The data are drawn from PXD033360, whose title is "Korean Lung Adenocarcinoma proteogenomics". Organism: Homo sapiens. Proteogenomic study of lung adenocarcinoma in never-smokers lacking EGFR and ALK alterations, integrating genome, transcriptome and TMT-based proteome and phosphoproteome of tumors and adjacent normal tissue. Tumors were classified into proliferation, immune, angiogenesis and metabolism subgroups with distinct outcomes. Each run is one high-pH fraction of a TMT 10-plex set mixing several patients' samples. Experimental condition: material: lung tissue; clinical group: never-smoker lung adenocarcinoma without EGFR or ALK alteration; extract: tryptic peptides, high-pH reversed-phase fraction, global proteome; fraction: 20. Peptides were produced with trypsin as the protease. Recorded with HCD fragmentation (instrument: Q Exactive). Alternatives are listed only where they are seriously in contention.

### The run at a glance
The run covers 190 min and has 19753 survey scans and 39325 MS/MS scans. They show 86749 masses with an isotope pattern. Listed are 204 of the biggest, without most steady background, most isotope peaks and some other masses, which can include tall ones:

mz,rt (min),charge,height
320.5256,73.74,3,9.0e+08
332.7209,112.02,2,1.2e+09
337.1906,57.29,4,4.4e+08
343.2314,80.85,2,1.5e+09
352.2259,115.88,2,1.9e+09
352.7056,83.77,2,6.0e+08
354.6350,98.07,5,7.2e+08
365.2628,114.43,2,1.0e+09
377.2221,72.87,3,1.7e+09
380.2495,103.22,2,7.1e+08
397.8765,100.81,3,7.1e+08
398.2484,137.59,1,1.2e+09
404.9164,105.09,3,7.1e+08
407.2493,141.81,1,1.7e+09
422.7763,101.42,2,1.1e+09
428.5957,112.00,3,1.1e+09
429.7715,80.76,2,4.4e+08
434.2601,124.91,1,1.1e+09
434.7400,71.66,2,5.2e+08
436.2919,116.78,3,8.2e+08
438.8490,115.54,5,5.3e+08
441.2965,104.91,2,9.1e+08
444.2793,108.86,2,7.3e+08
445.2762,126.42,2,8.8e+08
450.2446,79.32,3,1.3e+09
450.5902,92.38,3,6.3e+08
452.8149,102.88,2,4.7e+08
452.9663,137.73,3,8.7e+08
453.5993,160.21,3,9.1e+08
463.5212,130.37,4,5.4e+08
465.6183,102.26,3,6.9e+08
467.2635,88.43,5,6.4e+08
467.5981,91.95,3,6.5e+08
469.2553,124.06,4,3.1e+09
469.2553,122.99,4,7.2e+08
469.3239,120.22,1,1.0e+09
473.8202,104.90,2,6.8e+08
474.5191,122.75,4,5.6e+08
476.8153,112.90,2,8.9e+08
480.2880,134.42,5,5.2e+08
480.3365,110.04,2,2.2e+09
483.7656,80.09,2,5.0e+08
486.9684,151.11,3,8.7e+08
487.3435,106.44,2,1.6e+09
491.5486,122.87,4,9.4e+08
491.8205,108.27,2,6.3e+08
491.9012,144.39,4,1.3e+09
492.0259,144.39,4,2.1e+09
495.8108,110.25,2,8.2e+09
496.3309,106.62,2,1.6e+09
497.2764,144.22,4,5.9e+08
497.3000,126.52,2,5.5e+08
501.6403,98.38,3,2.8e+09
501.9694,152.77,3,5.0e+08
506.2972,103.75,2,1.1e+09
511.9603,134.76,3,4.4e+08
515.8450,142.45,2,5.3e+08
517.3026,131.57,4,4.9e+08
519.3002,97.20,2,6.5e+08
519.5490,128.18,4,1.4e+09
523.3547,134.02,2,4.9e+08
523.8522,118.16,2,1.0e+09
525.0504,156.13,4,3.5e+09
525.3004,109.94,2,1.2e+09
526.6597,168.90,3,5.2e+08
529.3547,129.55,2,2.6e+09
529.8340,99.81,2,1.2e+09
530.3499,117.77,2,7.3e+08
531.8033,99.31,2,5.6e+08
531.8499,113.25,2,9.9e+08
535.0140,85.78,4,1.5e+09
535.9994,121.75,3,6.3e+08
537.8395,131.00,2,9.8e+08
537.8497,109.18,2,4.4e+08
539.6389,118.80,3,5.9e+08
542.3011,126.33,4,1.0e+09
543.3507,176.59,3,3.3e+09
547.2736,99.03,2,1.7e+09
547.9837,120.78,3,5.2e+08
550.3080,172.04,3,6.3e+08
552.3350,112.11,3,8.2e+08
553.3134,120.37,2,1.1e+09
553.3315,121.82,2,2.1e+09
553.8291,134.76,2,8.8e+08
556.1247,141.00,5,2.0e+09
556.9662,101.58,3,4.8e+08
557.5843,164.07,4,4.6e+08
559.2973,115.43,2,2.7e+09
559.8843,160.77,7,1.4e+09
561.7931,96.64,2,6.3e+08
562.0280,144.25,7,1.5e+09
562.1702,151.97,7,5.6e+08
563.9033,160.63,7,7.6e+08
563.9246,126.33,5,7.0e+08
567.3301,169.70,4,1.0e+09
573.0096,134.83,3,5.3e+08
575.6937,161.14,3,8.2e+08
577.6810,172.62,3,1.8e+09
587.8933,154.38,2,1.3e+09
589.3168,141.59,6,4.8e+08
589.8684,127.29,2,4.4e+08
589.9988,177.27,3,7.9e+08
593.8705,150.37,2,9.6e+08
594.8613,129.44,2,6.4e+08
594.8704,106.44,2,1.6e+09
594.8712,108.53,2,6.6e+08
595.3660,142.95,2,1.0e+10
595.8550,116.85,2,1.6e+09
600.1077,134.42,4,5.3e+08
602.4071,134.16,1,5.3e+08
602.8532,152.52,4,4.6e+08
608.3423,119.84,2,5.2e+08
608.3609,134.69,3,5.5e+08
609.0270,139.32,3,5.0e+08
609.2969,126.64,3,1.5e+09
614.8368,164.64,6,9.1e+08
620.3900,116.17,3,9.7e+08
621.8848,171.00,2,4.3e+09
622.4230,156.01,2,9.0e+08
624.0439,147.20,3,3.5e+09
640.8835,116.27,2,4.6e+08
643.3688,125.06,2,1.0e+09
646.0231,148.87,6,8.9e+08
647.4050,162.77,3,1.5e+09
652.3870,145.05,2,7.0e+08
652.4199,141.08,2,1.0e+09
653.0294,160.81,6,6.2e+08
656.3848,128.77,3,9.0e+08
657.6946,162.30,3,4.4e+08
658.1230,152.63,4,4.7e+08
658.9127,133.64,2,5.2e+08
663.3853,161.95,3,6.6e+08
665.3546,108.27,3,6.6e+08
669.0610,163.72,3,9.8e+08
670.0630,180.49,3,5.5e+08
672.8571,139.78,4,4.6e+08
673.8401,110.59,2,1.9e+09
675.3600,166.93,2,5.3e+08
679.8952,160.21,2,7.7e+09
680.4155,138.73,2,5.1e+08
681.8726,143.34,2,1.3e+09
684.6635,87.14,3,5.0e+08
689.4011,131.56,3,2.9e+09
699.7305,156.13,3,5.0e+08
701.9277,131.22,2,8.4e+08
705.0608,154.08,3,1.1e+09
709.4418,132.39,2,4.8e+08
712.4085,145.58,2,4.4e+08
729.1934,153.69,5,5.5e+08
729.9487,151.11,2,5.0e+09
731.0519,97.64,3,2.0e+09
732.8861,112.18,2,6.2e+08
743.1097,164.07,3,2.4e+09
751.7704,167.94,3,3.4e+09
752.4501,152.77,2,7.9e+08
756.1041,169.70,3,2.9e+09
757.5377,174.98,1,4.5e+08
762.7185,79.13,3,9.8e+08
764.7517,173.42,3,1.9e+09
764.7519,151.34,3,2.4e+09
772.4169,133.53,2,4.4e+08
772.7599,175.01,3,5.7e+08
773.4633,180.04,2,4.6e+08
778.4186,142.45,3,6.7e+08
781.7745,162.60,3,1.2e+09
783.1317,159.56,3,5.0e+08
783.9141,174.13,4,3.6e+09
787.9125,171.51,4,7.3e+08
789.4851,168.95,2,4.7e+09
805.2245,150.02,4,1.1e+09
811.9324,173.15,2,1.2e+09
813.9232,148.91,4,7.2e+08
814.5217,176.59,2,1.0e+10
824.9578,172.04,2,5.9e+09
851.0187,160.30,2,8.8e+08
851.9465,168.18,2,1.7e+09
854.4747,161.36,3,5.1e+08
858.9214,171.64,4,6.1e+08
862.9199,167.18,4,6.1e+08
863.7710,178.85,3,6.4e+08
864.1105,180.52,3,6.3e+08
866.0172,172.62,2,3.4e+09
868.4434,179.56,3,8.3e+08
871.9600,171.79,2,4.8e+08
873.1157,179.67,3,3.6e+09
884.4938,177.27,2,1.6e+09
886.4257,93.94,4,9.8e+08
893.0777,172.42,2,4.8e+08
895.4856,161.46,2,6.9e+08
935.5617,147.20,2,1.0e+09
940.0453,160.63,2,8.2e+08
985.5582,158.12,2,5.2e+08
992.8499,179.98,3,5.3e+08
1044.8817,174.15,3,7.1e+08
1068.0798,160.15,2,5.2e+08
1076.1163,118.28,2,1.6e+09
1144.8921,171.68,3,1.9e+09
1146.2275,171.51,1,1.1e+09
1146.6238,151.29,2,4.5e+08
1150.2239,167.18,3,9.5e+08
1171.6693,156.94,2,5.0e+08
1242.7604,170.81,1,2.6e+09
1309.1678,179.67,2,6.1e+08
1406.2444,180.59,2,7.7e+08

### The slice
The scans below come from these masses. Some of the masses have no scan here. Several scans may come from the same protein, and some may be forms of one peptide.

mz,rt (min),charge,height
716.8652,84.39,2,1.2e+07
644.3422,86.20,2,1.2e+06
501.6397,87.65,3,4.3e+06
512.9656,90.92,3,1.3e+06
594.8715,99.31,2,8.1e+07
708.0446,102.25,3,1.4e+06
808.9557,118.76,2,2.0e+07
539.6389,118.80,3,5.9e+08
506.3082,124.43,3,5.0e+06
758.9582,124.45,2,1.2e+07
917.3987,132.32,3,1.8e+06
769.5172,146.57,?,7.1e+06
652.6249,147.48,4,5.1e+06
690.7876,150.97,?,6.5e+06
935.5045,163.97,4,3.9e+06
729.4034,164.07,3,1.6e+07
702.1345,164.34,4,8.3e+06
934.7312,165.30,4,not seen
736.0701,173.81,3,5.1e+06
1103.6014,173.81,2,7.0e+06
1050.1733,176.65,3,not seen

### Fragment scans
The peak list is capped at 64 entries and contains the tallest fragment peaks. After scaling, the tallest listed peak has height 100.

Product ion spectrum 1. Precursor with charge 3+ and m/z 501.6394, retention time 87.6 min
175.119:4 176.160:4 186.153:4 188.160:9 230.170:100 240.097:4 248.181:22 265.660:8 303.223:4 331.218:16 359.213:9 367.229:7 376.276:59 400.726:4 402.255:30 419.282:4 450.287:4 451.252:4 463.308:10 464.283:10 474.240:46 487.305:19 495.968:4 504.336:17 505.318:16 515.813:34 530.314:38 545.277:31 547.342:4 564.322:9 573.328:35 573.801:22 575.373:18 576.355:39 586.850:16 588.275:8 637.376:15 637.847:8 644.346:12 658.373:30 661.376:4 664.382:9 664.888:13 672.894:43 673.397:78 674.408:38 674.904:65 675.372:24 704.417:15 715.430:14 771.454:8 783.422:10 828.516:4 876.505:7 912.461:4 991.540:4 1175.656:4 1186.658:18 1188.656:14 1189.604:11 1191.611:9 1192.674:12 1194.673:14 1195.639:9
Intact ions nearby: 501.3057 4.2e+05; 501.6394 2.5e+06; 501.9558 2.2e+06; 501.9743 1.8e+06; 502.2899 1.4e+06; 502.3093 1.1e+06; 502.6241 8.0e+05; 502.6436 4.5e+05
Candidates:
1) (tmt)-TAQQLRAEK(tmt)	0.99
Source protein: Nuclear mitotic apparatus protein 1 (NUMA1, Q14980)
Fragment ions: {"230.170": "whole tag", "303.223": "a1", "331.218": "b1", "376.276": "y1", "402.255": "b2", "464.283": "b6²⁺", "487.305": "y6²⁺", "495.968": "p-NH3³⁺", "505.318": "y2", "530.314": "b3", "564.322": "b8²⁺", "576.355": "y3", "586.850": "y8²⁺", "658.373": "b4", "715.430": "y4-NH3", "771.454": "b5", "828.516": "y5-NH3"}

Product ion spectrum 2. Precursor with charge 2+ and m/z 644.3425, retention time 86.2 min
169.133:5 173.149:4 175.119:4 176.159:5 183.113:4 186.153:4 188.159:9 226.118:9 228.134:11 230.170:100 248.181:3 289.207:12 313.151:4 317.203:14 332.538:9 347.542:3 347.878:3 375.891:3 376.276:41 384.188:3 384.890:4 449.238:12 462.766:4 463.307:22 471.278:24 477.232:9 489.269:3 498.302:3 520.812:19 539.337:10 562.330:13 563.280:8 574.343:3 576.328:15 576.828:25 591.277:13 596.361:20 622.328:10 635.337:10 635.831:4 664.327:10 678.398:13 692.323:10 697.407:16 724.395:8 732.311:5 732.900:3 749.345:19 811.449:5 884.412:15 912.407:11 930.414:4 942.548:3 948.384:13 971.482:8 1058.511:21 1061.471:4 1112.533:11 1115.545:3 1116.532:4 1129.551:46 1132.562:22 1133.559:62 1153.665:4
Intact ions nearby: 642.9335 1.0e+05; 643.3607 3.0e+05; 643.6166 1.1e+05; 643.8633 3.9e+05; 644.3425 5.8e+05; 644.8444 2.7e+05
Candidates:
1) (tmt)-SC(cam)NTGYK(tmt)	0.99
Source protein: Complement decay-accelerating factor (CD55, P08174)
Fragment ions: {"230.170": "whole tag", "289.207": "a1", "317.203": "b1", "376.276": "y1", "449.238": "a2", "477.232": "b2", "539.337": "y2", "563.280": "a3", "591.277": "b3", "596.361": "y3", "635.337": "p-H2O²⁺", "635.831": "p-NH3²⁺", "664.327": "a4", "692.323": "b4", "697.407": "y4", "732.311": "b5-NH3", "749.345": "b5", "811.449": "y5", "884.412": "a6", "912.407": "b6", "971.482": "y6"}

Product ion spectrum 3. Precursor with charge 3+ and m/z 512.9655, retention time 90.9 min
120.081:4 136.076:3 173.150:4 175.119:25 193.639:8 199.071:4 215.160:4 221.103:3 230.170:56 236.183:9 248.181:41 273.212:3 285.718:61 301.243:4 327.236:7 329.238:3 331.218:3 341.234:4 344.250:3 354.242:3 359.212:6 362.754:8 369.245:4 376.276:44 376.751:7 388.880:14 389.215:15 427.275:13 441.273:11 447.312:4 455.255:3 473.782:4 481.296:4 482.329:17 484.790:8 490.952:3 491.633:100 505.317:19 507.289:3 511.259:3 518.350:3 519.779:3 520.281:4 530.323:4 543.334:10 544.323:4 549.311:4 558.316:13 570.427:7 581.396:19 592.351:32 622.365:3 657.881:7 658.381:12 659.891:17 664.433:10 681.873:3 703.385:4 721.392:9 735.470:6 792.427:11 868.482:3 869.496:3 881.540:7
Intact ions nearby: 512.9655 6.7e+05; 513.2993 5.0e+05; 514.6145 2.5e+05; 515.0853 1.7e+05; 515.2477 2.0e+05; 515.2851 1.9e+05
Candidates:
1) (tmt)-RLVM(ox)AESEK(tmt)	0.99
Source protein: Nuclear mitotic apparatus protein 1 (NUMA1, Q14980)
Fragment ions: {"193.639": "b1²⁺", "230.170": "whole tag", "376.276": "y1", "482.329": "b2-NH3", "491.633": "p-CH4SO³⁺", "505.317": "y2", "507.289": "p-NH3³⁺", "511.259": "y7-NH3²⁺", "570.427": "a3", "581.396": "b3-NH3", "592.351": "y3", "703.385": "y4-H2O", "721.392": "y4", "792.427": "y5", "881.540": "b6-CH4SO"}

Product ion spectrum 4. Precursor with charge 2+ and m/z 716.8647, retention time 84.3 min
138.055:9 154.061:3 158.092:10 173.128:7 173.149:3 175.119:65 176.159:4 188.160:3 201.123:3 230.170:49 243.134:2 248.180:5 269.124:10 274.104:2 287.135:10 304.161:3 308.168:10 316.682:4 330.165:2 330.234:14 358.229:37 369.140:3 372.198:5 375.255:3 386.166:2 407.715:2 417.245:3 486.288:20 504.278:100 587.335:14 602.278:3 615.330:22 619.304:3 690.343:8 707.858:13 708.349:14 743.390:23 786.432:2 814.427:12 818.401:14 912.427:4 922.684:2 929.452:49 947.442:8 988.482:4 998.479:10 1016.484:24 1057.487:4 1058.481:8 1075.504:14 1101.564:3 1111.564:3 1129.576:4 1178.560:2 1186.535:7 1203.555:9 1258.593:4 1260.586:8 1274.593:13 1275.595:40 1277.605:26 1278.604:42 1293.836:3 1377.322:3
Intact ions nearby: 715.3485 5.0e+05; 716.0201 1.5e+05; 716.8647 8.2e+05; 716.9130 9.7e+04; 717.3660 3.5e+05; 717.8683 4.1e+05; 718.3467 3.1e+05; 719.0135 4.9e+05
Candidates:
1) (tmt)-QQEQADSLER	0.99
Source protein: Nuclear mitotic apparatus protein 1 (NUMA1, Q14980)
Fragment ions: {"158.092": "y1-NH3", "173.128": "int. SL-CO", "175.119": "y1", "201.123": "int. SL", "230.170": "whole tag", "243.134": "int. LE", "274.104": "int. ADS", "287.135": "y2-NH3", "304.161": "y2", "330.165": "int. SLE", "330.234": "a1", "358.229": "b1", "386.166": "int. QEQ", "417.245": "y3", "486.288": "b2", "504.278": "y4", "587.335": "a3", "602.278": "y5-NH3", "615.330": "b3", "619.304": "y5", "690.343": "y6", "707.858": "p-H2O²⁺", "708.349": "p-NH3²⁺", "743.390": "b4", "786.432": "a5", "814.427": "b5", "818.401": "y7", "912.427": "b6-NH3", "929.452": "b6", "947.442": "y8", "998.479": "b7-H2O", "1016.484": "b7", "1057.487": "y9-H2O", "1058.481": "y9-NH3", "1075.504": "y9", "1111.564": "b8-H2O", "1129.576": "b8"}

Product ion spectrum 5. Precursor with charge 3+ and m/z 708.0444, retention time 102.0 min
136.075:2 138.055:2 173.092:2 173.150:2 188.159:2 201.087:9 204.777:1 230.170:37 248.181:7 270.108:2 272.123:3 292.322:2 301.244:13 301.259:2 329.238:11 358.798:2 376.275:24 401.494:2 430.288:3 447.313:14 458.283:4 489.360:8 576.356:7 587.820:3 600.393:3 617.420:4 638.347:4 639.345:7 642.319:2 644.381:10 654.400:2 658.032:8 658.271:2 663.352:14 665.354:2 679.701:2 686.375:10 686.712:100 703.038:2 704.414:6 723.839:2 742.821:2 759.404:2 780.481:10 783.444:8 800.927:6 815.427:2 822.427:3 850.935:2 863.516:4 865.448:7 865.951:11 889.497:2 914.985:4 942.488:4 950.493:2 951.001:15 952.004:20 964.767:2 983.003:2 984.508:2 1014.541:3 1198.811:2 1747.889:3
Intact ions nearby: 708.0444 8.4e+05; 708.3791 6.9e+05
Candidates:
1) (tmt)-VEM(ox)LETERGQQEAK(tmt)	0.99
Source protein: Nuclear mitotic apparatus protein 1 (NUMA1, Q14980)
Fragment ions: {"230.170": "whole tag", "301.244": "a1", "329.238": "b1", "376.275": "y1", "430.288": "a2", "447.313": "y2", "458.283": "b2", "576.356": "y3", "587.820": "y8²⁺", "638.347": "y9²⁺", "654.400": "b4-CH4SO", "686.712": "p-CH4SO³⁺", "704.414": "y4", "759.404": "y11²⁺", "783.444": "b5-CH4SO", "889.497": "y6"}

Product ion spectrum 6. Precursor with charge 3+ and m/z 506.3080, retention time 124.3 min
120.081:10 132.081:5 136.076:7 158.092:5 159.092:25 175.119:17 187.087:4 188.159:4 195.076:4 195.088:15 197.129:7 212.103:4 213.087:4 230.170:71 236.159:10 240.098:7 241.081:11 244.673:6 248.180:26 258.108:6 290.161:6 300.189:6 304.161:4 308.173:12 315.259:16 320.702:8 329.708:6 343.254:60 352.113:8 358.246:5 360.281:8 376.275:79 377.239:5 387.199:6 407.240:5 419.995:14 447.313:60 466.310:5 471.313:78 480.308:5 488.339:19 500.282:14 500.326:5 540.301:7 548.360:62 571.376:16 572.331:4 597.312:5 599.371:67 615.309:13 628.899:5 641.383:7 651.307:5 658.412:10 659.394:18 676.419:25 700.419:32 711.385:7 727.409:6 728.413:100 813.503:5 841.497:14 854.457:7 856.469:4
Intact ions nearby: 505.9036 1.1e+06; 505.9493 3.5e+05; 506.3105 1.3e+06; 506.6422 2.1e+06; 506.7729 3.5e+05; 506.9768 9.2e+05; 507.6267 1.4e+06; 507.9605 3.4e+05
Candidates:
1) (tmt)-IQQELQTAK(tmt)	0.99
Source protein: Charged multivesicular body protein 4a (CHMP4A, Q9BY43)
Fragment ions: {"230.170": "whole tag", "240.098": "int. QE-H2O", "258.108": "int. QE", "315.259": "a1", "329.708": "y4-H2O²⁺", "343.254": "b1", "376.275": "y1", "447.313": "y2", "471.313": "b2", "548.360": "y3", "571.376": "a3", "599.371": "b3", "658.412": "y4-H2O", "659.394": "y4-NH3", "676.419": "y4", "700.419": "a4", "711.385": "b4-NH3", "728.413": "b4", "813.503": "a5", "841.497": "b5"}

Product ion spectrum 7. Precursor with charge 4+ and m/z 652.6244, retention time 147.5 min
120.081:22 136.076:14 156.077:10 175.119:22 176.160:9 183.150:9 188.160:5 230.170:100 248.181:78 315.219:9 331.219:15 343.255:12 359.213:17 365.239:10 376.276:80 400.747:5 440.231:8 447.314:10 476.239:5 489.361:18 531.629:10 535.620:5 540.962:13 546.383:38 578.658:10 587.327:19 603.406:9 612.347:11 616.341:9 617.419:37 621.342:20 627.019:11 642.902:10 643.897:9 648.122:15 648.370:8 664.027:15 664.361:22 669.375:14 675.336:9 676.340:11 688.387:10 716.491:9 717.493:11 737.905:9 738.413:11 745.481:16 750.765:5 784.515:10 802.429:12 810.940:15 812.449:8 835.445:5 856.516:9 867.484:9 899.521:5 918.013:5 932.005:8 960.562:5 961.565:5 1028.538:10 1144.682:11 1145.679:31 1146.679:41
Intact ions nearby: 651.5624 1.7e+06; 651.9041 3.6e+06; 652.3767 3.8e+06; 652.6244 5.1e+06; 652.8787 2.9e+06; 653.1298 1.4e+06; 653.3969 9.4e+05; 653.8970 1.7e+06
Candidates:
1) (tmt)-ELRAEAERLGHELQQAGLK(tmt) selected as M+1	0.95
Source protein: Nuclear mitotic apparatus protein 1 (NUMA1, Q14980)
Fragment ions: {"230.170": "whole tag", "331.219": "a1", "359.213": "b1", "376.276": "y1", "489.361": "y2", "540.962": "b12³⁺", "546.383": "y3", "578.658": "b13³⁺", "617.419": "y4", "621.342": "b14³⁺", "648.122": "p-NH3⁴⁺", "648.370": "p-NH3⁴⁺ isotope", "664.027": "b15³⁺", "664.361": "b15³⁺ isotope", "669.375": "b10-NH3²⁺", "737.905": "b11-NH3²⁺", "738.413": "b11-NH3²⁺ isotope", "745.481": "y5", "802.429": "b12-NH3²⁺", "810.940": "b12²⁺", "856.516": "y6-NH3", "867.484": "b13²⁺", "899.521": "b6"}

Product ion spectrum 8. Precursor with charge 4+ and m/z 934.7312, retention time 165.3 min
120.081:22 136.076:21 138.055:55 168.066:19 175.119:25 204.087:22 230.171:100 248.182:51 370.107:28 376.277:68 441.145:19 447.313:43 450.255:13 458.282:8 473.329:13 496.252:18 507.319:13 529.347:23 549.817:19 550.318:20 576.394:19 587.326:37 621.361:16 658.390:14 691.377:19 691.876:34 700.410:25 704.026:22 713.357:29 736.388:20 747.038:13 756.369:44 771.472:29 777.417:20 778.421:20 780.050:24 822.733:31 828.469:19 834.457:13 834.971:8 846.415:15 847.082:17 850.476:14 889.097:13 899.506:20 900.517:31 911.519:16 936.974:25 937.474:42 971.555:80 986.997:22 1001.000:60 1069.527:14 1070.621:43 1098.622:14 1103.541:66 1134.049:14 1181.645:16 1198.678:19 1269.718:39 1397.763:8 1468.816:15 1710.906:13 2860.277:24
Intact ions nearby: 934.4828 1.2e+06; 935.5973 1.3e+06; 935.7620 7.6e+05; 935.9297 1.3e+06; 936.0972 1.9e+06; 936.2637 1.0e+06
Candidates:
1) (tmt)-VEELQAC(cam)VETARQEQHEAQAQVAELELQLR selected as M+1	0.99
Source protein: Nuclear mitotic apparatus protein 1 (NUMA1, Q14980)
Fragment ions: {"175.119": "y1", "230.171": "whole tag", "458.282": "b2", "529.347": "y4", "587.326": "b3", "658.390": "y5", "700.410": "b4", "713.357": "b16³⁺", "756.369": "b17³⁺", "771.472": "y6", "780.050": "b18³⁺", "822.733": "b19³⁺", "828.469": "b5", "846.415": "b20³⁺", "889.097": "b21³⁺", "899.506": "b6", "900.517": "y7", "936.974": "b14²⁺", "937.474": "b14²⁺ isotope", "971.555": "y8", "1001.000": "b15²⁺", "1069.527": "b16²⁺", "1070.621": "y9", "1134.049": "b17²⁺", "1181.645": "y10-NH3", "1198.678": "y10", "1269.718": "y11", "1468.816": "y13"}

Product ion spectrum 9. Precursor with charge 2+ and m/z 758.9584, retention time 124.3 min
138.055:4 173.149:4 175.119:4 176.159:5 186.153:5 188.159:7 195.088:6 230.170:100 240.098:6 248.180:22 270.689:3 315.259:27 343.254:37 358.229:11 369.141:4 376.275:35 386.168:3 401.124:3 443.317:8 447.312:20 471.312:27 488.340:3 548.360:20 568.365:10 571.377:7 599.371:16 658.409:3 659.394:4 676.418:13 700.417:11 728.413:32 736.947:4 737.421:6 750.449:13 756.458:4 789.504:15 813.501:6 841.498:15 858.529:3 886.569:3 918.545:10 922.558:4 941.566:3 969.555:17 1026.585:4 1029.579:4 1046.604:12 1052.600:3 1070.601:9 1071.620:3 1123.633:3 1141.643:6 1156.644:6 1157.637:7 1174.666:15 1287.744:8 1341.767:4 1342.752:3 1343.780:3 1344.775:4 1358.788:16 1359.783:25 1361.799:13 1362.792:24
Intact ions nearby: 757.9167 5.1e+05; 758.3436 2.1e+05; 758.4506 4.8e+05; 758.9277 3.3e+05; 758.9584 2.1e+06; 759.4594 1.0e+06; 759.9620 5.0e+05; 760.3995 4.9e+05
Same neutral mass as scan 6, in a different charge state and at about the same time. The peaks in common include that scan's b2, b3, b4, b5, y1, y2, y3 and y4.
Candidates:
1) (tmt)-IQQELQTAK(tmt)	0.99
Source protein: Charged multivesicular body protein 4a (CHMP4A, Q9BY43)
Fragment ions: {"230.170": "whole tag", "315.259": "a1", "343.254": "b1", "376.275": "y1", "386.168": "int. QQE", "443.317": "a2", "447.312": "y2", "471.312": "b2", "548.360": "y3", "571.377": "a3", "599.371": "b3", "658.409": "y4-H2O", "659.394": "y4-NH3", "676.418": "y4", "700.417": "a4", "728.413": "b4", "750.449": "p-NH3²⁺", "789.504": "y5", "813.501": "a5", "841.498": "b5", "918.545": "y6", "941.566": "a6", "969.555": "b6", "1029.579": "y7-NH3", "1046.604": "y7", "1052.600": "b7-H2O", "1070.601": "b7", "1123.633": "b8-H2O", "1141.643": "b8", "1156.644": "y8-H2O", "1157.637": "y8-NH3", "1174.666": "y8"}

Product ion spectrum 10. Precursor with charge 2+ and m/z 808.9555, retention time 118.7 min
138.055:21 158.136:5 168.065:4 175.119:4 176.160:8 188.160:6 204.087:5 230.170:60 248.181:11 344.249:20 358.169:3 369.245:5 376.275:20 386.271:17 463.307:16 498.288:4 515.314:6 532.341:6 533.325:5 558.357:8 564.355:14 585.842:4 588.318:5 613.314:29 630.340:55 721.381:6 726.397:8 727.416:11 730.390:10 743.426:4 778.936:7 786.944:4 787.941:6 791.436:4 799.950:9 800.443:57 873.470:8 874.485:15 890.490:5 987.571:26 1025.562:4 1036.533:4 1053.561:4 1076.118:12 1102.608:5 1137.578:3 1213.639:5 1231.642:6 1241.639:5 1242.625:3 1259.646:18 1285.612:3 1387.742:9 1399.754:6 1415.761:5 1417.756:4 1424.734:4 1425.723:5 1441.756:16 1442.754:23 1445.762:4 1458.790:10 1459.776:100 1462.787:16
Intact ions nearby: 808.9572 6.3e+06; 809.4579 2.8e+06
Candidates:
1) (tmt)-REDIFYTSK(tmt)	0.99
Source protein: Aldo-keto reductase family 1 member C1 (AKR1C1, Q04828) (or a close relative)
Fragment ions: {"230.170": "whole tag", "376.275": "y1", "386.271": "b1", "463.307": "y2", "498.288": "b2-NH3", "515.314": "b2", "564.355": "y3", "613.314": "b3-NH3", "630.340": "b3", "726.397": "b4-NH3", "727.416": "y4", "743.426": "b4", "799.950": "p-H2O²⁺", "800.443": "p-NH3²⁺", "873.470": "b5-NH3", "874.485": "y5", "890.490": "b5", "987.571": "y6", "1025.562": "a6", "1036.533": "b6-NH3", "1053.561": "b6", "1102.608": "y7", "1137.578": "b7-NH3", "1213.639": "y8-H2O", "1231.642": "y8", "1241.639": "b8"}

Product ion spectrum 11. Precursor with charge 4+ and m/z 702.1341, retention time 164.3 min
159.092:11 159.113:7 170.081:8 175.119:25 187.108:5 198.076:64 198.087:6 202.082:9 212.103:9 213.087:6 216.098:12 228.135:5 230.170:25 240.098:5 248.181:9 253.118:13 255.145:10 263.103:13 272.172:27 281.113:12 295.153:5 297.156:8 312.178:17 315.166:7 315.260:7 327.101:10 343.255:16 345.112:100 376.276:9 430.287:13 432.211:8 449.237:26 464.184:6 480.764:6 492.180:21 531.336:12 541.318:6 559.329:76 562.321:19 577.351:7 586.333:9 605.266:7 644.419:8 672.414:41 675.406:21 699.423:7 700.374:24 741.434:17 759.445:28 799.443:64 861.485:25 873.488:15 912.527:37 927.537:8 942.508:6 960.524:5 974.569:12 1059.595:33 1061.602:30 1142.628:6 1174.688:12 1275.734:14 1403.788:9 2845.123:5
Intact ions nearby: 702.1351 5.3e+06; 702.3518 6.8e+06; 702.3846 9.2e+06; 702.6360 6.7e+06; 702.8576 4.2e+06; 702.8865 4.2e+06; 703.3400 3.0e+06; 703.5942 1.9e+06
Candidates:
1) (tmt)-LSELSNSQQSVQTLSLWLIHHR	0.99
Source protein: Regulation of nuclear pre-mRNA domain-containing protein 1B (RPRD1B, Q9NQG5) (or a close relative)
Fragment ions: {"159.092": "W immonium", "159.113": "int. SV-CO", "175.119": "y1", "187.108": "int. SV", "198.087": "int. SQ-H2O", "202.082": "int. SN", "216.098": "int. SQ", "228.135": "int. VQ", "230.170": "whole tag", "295.153": "y2-NH3", "297.156": "int. LSN-H2O", "312.178": "y2", "315.166": "int. LSN", "315.260": "a1", "343.255": "b1", "430.287": "b2", "432.211": "y3-NH3", "449.237": "y3", "531.336": "a3", "541.318": "b3-H2O", "559.329": "b3", "562.321": "y4", "644.419": "a4", "672.414": "b4", "675.406": "y5", "741.434": "b5-H2O", "759.445": "b5", "861.485": "y6", "873.488": "b6", "942.508": "b7-H2O", "960.524": "b7", "974.569": "y7", "1061.602": "y8", "1174.688": "y9", "1275.734": "y10", "1403.788": "y11"}

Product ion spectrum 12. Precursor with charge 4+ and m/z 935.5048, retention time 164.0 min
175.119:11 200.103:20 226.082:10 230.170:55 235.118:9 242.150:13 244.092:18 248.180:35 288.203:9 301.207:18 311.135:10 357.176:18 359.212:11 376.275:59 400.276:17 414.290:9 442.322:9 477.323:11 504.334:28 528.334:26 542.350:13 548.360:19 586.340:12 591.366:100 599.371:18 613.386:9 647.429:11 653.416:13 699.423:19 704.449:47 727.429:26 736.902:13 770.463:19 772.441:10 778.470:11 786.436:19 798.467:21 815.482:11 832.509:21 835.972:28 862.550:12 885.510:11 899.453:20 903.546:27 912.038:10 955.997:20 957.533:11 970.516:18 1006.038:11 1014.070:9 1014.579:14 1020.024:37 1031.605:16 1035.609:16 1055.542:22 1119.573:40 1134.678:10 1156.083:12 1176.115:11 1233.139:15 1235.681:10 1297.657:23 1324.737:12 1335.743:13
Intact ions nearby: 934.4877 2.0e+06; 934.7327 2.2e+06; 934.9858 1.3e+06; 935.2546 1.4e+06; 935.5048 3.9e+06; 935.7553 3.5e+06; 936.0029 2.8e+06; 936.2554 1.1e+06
Candidates:
1) (tmt)-AVQAQGGESQQEAQRLQAQLNELQAQLSQK(tmt) selected as M+1	0.99
Source protein: Nuclear mitotic apparatus protein 1 (NUMA1, Q14980)
Fragment ions: {"200.103": "int. QA", "226.082": "int. NE-H2O", "230.170": "whole tag", "242.150": "int. LQ", "244.092": "int. NE", "301.207": "b1", "357.176": "int. LNE", "376.275": "y1", "400.276": "b2", "504.334": "y2", "528.334": "b3", "591.366": "y3", "599.371": "b4", "704.449": "y4", "727.429": "b5", "815.482": "y5-NH3", "832.509": "y5", "899.453": "b15²⁺", "903.546": "y6", "955.997": "b16²⁺", "970.516": "b8", "1014.579": "y7-NH3", "1020.024": "b17²⁺", "1031.605": "y7", "1055.542": "b18²⁺", "1119.573": "b19²⁺", "1176.115": "b20²⁺", "1233.139": "b21²⁺", "1297.657": "b22²⁺"}

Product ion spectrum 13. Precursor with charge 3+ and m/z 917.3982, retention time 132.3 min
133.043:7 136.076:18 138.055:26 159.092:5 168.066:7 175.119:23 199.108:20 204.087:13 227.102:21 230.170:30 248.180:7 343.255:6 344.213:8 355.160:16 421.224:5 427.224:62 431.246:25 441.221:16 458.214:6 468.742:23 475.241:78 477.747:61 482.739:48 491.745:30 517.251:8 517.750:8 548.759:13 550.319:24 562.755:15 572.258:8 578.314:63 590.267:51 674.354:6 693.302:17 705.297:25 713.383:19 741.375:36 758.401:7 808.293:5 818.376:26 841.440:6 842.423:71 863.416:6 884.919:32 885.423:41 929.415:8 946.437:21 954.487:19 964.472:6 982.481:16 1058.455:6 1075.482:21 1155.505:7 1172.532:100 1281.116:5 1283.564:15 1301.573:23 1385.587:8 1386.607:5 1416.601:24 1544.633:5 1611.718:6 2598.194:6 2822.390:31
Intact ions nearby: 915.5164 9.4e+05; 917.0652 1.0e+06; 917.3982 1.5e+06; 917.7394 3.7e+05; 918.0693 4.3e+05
Candidates:
1) (tmt)-NSFYM(ox)GTC(cam)QDEPEQLDDWNR	0.90
Source protein: Nuclear mitotic apparatus protein 1 (NUMA1, Q14980)
Fragment ions: {"133.043": "C(cam) immonium", "136.076": "Y immonium", "159.092": "W immonium", "175.119": "y1", "199.108": "int. EP-CO", "227.102": "int. EP", "230.170": "whole tag", "344.213": "b1", "355.160": "int. PEQ", "431.246": "b2", "458.214": "y3-NH3", "475.241": "y3", "550.319": "a3", "572.258": "y4-H2O", "578.314": "b3", "590.267": "y4", "705.297": "y5", "713.383": "a4", "741.375": "b4", "818.376": "y6", "929.415": "y7-NH3", "946.437": "y7", "982.481": "b7-CH4SO", "1058.455": "y8-NH3", "1075.482": "y8", "1155.505": "y9-NH3", "1172.532": "y9", "1283.564": "y10-H2O", "1301.573": "y10", "1416.601": "y11"}

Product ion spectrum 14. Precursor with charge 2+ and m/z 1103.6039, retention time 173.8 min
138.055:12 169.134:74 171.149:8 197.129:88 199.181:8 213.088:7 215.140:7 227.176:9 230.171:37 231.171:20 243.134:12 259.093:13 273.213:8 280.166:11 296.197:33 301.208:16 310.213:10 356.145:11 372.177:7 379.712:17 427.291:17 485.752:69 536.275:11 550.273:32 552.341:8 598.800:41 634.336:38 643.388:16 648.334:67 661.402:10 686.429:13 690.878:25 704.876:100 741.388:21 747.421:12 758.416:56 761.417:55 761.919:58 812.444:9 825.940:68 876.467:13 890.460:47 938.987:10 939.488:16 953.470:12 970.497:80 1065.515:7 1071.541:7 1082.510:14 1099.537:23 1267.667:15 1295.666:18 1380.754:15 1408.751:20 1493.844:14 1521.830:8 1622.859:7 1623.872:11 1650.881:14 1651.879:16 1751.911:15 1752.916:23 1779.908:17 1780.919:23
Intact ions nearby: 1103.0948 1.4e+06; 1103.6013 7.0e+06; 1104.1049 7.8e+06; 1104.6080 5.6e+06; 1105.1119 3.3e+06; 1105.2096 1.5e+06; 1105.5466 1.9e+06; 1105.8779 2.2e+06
Candidates:
1) (tmt)-AWRDPDEPVLLEEPVVL	0.99
Source protein: Aldo-keto reductase family 1 member A1 (AKR1A1, P14550)
Fragment ions: {"169.134": "int. PV-CO", "197.129": "int. PV", "199.181": "int. LL-CO", "213.088": "int. DP", "215.140": "int. LE-CO", "227.176": "int. LL", "230.171": "whole tag", "231.171": "y2", "243.134": "int. LE", "259.093": "int. EE", "273.213": "a1", "296.197": "int. PVV", "301.208": "b1", "310.213": "int. PVL", "356.145": "int. EEP", "372.177": "int. LEE", "427.291": "y4", "552.341": "int. PVLLE", "598.800": "b8²⁺", "643.388": "b3", "648.334": "b9²⁺", "704.876": "b10²⁺", "741.388": "b4-NH3", "758.416": "b4", "761.417": "b11²⁺", "761.919": "b11²⁺ isotope", "825.940": "b12²⁺", "890.460": "b13²⁺", "938.987": "b14²⁺", "939.488": "b14²⁺ isotope", "953.470": "b6-NH3", "970.497": "b6", "1071.541": "a7", "1082.510": "b7-NH3", "1099.537": "b7", "1267.667": "a9", "1295.666": "b9", "1380.754": "a10", "1408.751": "b10", "1521.830": "b11", "1650.881": "b12", "1651.879": "b12 isotope", "1751.911": "a13", "1752.916": "a13 isotope", "1779.908": "b13", "1780.919": "b13 isotope"}

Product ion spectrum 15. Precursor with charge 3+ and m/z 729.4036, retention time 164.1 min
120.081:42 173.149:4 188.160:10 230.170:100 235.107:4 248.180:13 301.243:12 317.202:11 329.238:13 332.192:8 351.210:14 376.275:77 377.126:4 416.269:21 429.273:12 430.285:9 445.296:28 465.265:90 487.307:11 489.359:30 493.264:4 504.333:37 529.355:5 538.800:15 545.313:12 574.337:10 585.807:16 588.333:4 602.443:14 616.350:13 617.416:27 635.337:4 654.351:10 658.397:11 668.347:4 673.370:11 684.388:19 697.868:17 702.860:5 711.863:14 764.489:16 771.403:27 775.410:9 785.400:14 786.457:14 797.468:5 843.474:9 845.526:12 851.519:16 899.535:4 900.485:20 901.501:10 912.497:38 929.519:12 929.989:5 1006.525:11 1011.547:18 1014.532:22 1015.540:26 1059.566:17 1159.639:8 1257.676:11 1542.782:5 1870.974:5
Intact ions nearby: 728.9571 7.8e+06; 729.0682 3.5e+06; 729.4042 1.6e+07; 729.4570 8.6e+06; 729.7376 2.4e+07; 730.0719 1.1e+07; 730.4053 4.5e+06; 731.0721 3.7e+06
Candidates:
1) (tmt)-VSERLDFVC(cam)SFLQK(tmt)	0.99
Source protein: Nuclear mitotic apparatus protein 1 (NUMA1, Q14980)
Fragment ions: {"120.081": "F immonium", "230.170": "whole tag", "235.107": "int. SF", "301.243": "a1", "329.238": "b1", "351.210": "b4²⁺", "376.275": "y1", "416.269": "b2", "465.265": "b6²⁺", "487.307": "y2-NH3", "504.333": "y2", "538.800": "b7²⁺", "545.313": "b3", "588.333": "b8²⁺", "617.416": "y3", "668.347": "b9²⁺", "684.388": "b4-NH3", "702.860": "b10-H2O²⁺", "711.863": "b10²⁺", "764.489": "y4", "785.400": "b11²⁺", "797.468": "b5-NH3", "851.519": "y5", "912.497": "b6-NH3", "929.519": "b6", "1011.547": "y6", "1059.566": "b7-NH3", "1257.676": "y8"}

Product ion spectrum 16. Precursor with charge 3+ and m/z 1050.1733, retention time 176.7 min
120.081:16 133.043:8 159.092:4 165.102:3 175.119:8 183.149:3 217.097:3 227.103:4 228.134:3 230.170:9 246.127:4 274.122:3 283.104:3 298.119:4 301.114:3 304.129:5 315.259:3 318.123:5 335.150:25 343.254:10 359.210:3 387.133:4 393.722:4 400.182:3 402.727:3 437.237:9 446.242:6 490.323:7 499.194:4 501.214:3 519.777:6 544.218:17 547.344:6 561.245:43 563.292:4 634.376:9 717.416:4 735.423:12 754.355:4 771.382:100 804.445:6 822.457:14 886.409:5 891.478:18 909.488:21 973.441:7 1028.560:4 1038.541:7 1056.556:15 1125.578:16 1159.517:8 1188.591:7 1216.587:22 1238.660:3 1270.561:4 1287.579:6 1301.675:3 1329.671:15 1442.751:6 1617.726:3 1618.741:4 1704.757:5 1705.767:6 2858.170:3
Candidates:
1) (tmt)-LFGSTSSFC(cam)LISGSSVQWSDPLPEC(cam)R selected as M+2	0.99
Source protein: Complement decay-accelerating factor (CD55, P08174)
Fragment ions: {"120.081": "F immonium", "133.043": "C(cam) immonium", "159.092": "W immonium", "175.119": "y1", "227.103": "int. PE", "228.134": "int. VQ", "230.170": "whole tag", "246.127": "int. C(cam)L-CO", "274.122": "int. C(cam)L", "315.259": "a1", "318.123": "y2-NH3", "335.150": "y2", "343.254": "b1", "387.133": "int. PEC(cam)", "437.237": "int. PLPE", "490.323": "b2", "544.218": "y4-NH3", "547.344": "b3", "561.245": "y4", "634.376": "b4", "717.416": "b5-H2O", "735.423": "b5", "754.355": "y6-NH3", "771.382": "y6", "804.445": "b6-H2O", "822.457": "b6", "886.409": "y7", "891.478": "b7-H2O", "909.488": "b7", "973.441": "y8", "1028.560": "a8", "1038.541": "b8-H2O", "1056.556": "b8", "1159.517": "y9", "1188.591": "a9", "1216.587": "b9", "1270.561": "y10-NH3", "1287.579": "y10", "1301.675": "a10", "1329.671": "b10", "1442.751": "b11", "1617.726": "y14", "1618.741": "y14 isotope", "1704.757": "y15", "1705.767": "y15 isotope"}

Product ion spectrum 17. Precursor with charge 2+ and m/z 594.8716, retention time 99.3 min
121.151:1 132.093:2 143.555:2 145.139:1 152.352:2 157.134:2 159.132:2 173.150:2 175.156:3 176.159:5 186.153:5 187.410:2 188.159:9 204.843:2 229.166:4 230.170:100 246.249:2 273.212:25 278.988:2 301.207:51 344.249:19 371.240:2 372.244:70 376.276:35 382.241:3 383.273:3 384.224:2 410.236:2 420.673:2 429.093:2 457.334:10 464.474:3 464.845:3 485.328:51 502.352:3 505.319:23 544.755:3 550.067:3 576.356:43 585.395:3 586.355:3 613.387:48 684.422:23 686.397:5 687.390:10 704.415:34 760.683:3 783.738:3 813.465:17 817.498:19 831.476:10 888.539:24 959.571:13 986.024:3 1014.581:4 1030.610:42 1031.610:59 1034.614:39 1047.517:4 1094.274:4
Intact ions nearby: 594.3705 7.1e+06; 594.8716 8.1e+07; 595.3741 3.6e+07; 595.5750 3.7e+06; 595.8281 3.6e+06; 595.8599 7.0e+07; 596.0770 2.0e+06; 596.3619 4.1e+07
Candidates:
1) (tmt)-AAIQAEK(tmt)	0.75
Fragment ions: {"230.170": "whole tag", "273.212": "a1", "301.207": "b1", "344.249": "a2", "372.244": "b2", "376.276": "y1", "384.224": "int. AIQA", "457.334": "a3", "485.328": "b3", "505.319": "y2", "576.356": "y3", "585.395": "a4", "586.355": "p-NH3²⁺", "613.387": "b4", "684.422": "b5", "686.397": "y4-H2O", "687.390": "y4-NH3", "704.415": "y4", "813.465": "b6", "817.498": "y5", "888.539": "y6"}

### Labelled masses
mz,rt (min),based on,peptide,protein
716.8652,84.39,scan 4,(tmt)-QQEQADSLER,NUMA1
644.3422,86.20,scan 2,(tmt)-SC(cam)NTGYK(tmt),CD55
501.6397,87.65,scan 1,(tmt)-TAQQLRAEK(tmt),NUMA1
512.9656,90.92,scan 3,(tmt)-RLVM(ox)AESEK(tmt),NUMA1
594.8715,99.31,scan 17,(tmt)-AAIQAEK(tmt) (uncertain),-
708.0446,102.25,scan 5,(tmt)-VEM(ox)LETERGQQEAK(tmt),NUMA1
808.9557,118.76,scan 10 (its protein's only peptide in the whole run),(tmt)-REDIFYTSK(tmt),AKR1C1 (or a close relative) (rests on one peptide)
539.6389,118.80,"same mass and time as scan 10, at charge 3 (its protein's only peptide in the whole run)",(tmt)-REDIFYTSK(tmt),AKR1C1 (or a close relative) (rests on one peptide)
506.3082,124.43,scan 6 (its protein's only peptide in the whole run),(tmt)-IQQELQTAK(tmt),CHMP4A (rests on one peptide)
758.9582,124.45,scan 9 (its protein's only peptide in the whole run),(tmt)-IQQELQTAK(tmt),CHMP4A (rests on one peptide)
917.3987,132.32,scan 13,(tmt)-NSFYM(ox)GTC(cam)QDEPEQLDDWNR,NUMA1
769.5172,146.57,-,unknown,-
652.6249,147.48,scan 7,(tmt)-ELRAEAERLGHELQQAGLK(tmt) selected as M+1,NUMA1
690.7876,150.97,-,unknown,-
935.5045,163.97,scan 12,(tmt)-AVQAQGGESQQEAQRLQAQLNELQAQLSQK(tmt) selected as M+1,NUMA1
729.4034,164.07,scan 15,(tmt)-VSERLDFVC(cam)SFLQK(tmt),NUMA1
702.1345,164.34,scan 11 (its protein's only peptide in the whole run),(tmt)-LSELSNSQQSVQTLSLWLIHHR,RPRD1B (or a close relative) (rests on one peptide)
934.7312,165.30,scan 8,(tmt)-VEELQAC(cam)VETARQEQHEAQAQVAELELQLR selected as M+1,NUMA1
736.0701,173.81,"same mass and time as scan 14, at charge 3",(tmt)-AWRDPDEPVLLEEPVVL,AKR1A1
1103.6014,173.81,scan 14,(tmt)-AWRDPDEPVLLEEPVVL,AKR1A1
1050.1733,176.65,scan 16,(tmt)-LFGSTSSFC(cam)LISGSSVQWSDPLPEC(cam)R selected as M+2,CD55

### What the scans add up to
- Scans 1, 3, 4, 5, 7, 8, 12, 13 and 15: 9 peptides of Nuclear mitotic apparatus protein 1 (NUMA1, Q14980). These scans cover residues 57-70, 436-449, 652-681, 1139-1148, 1253-1261, 1422-1430, 1574-1603, 1647-1665 and 1900-1919 of its 2115 residues.
- Scans 2 and 16: 2 peptides of Complement decay-accelerating factor (CD55, P08174). These scans cover residues 189-221 of its 381 residues.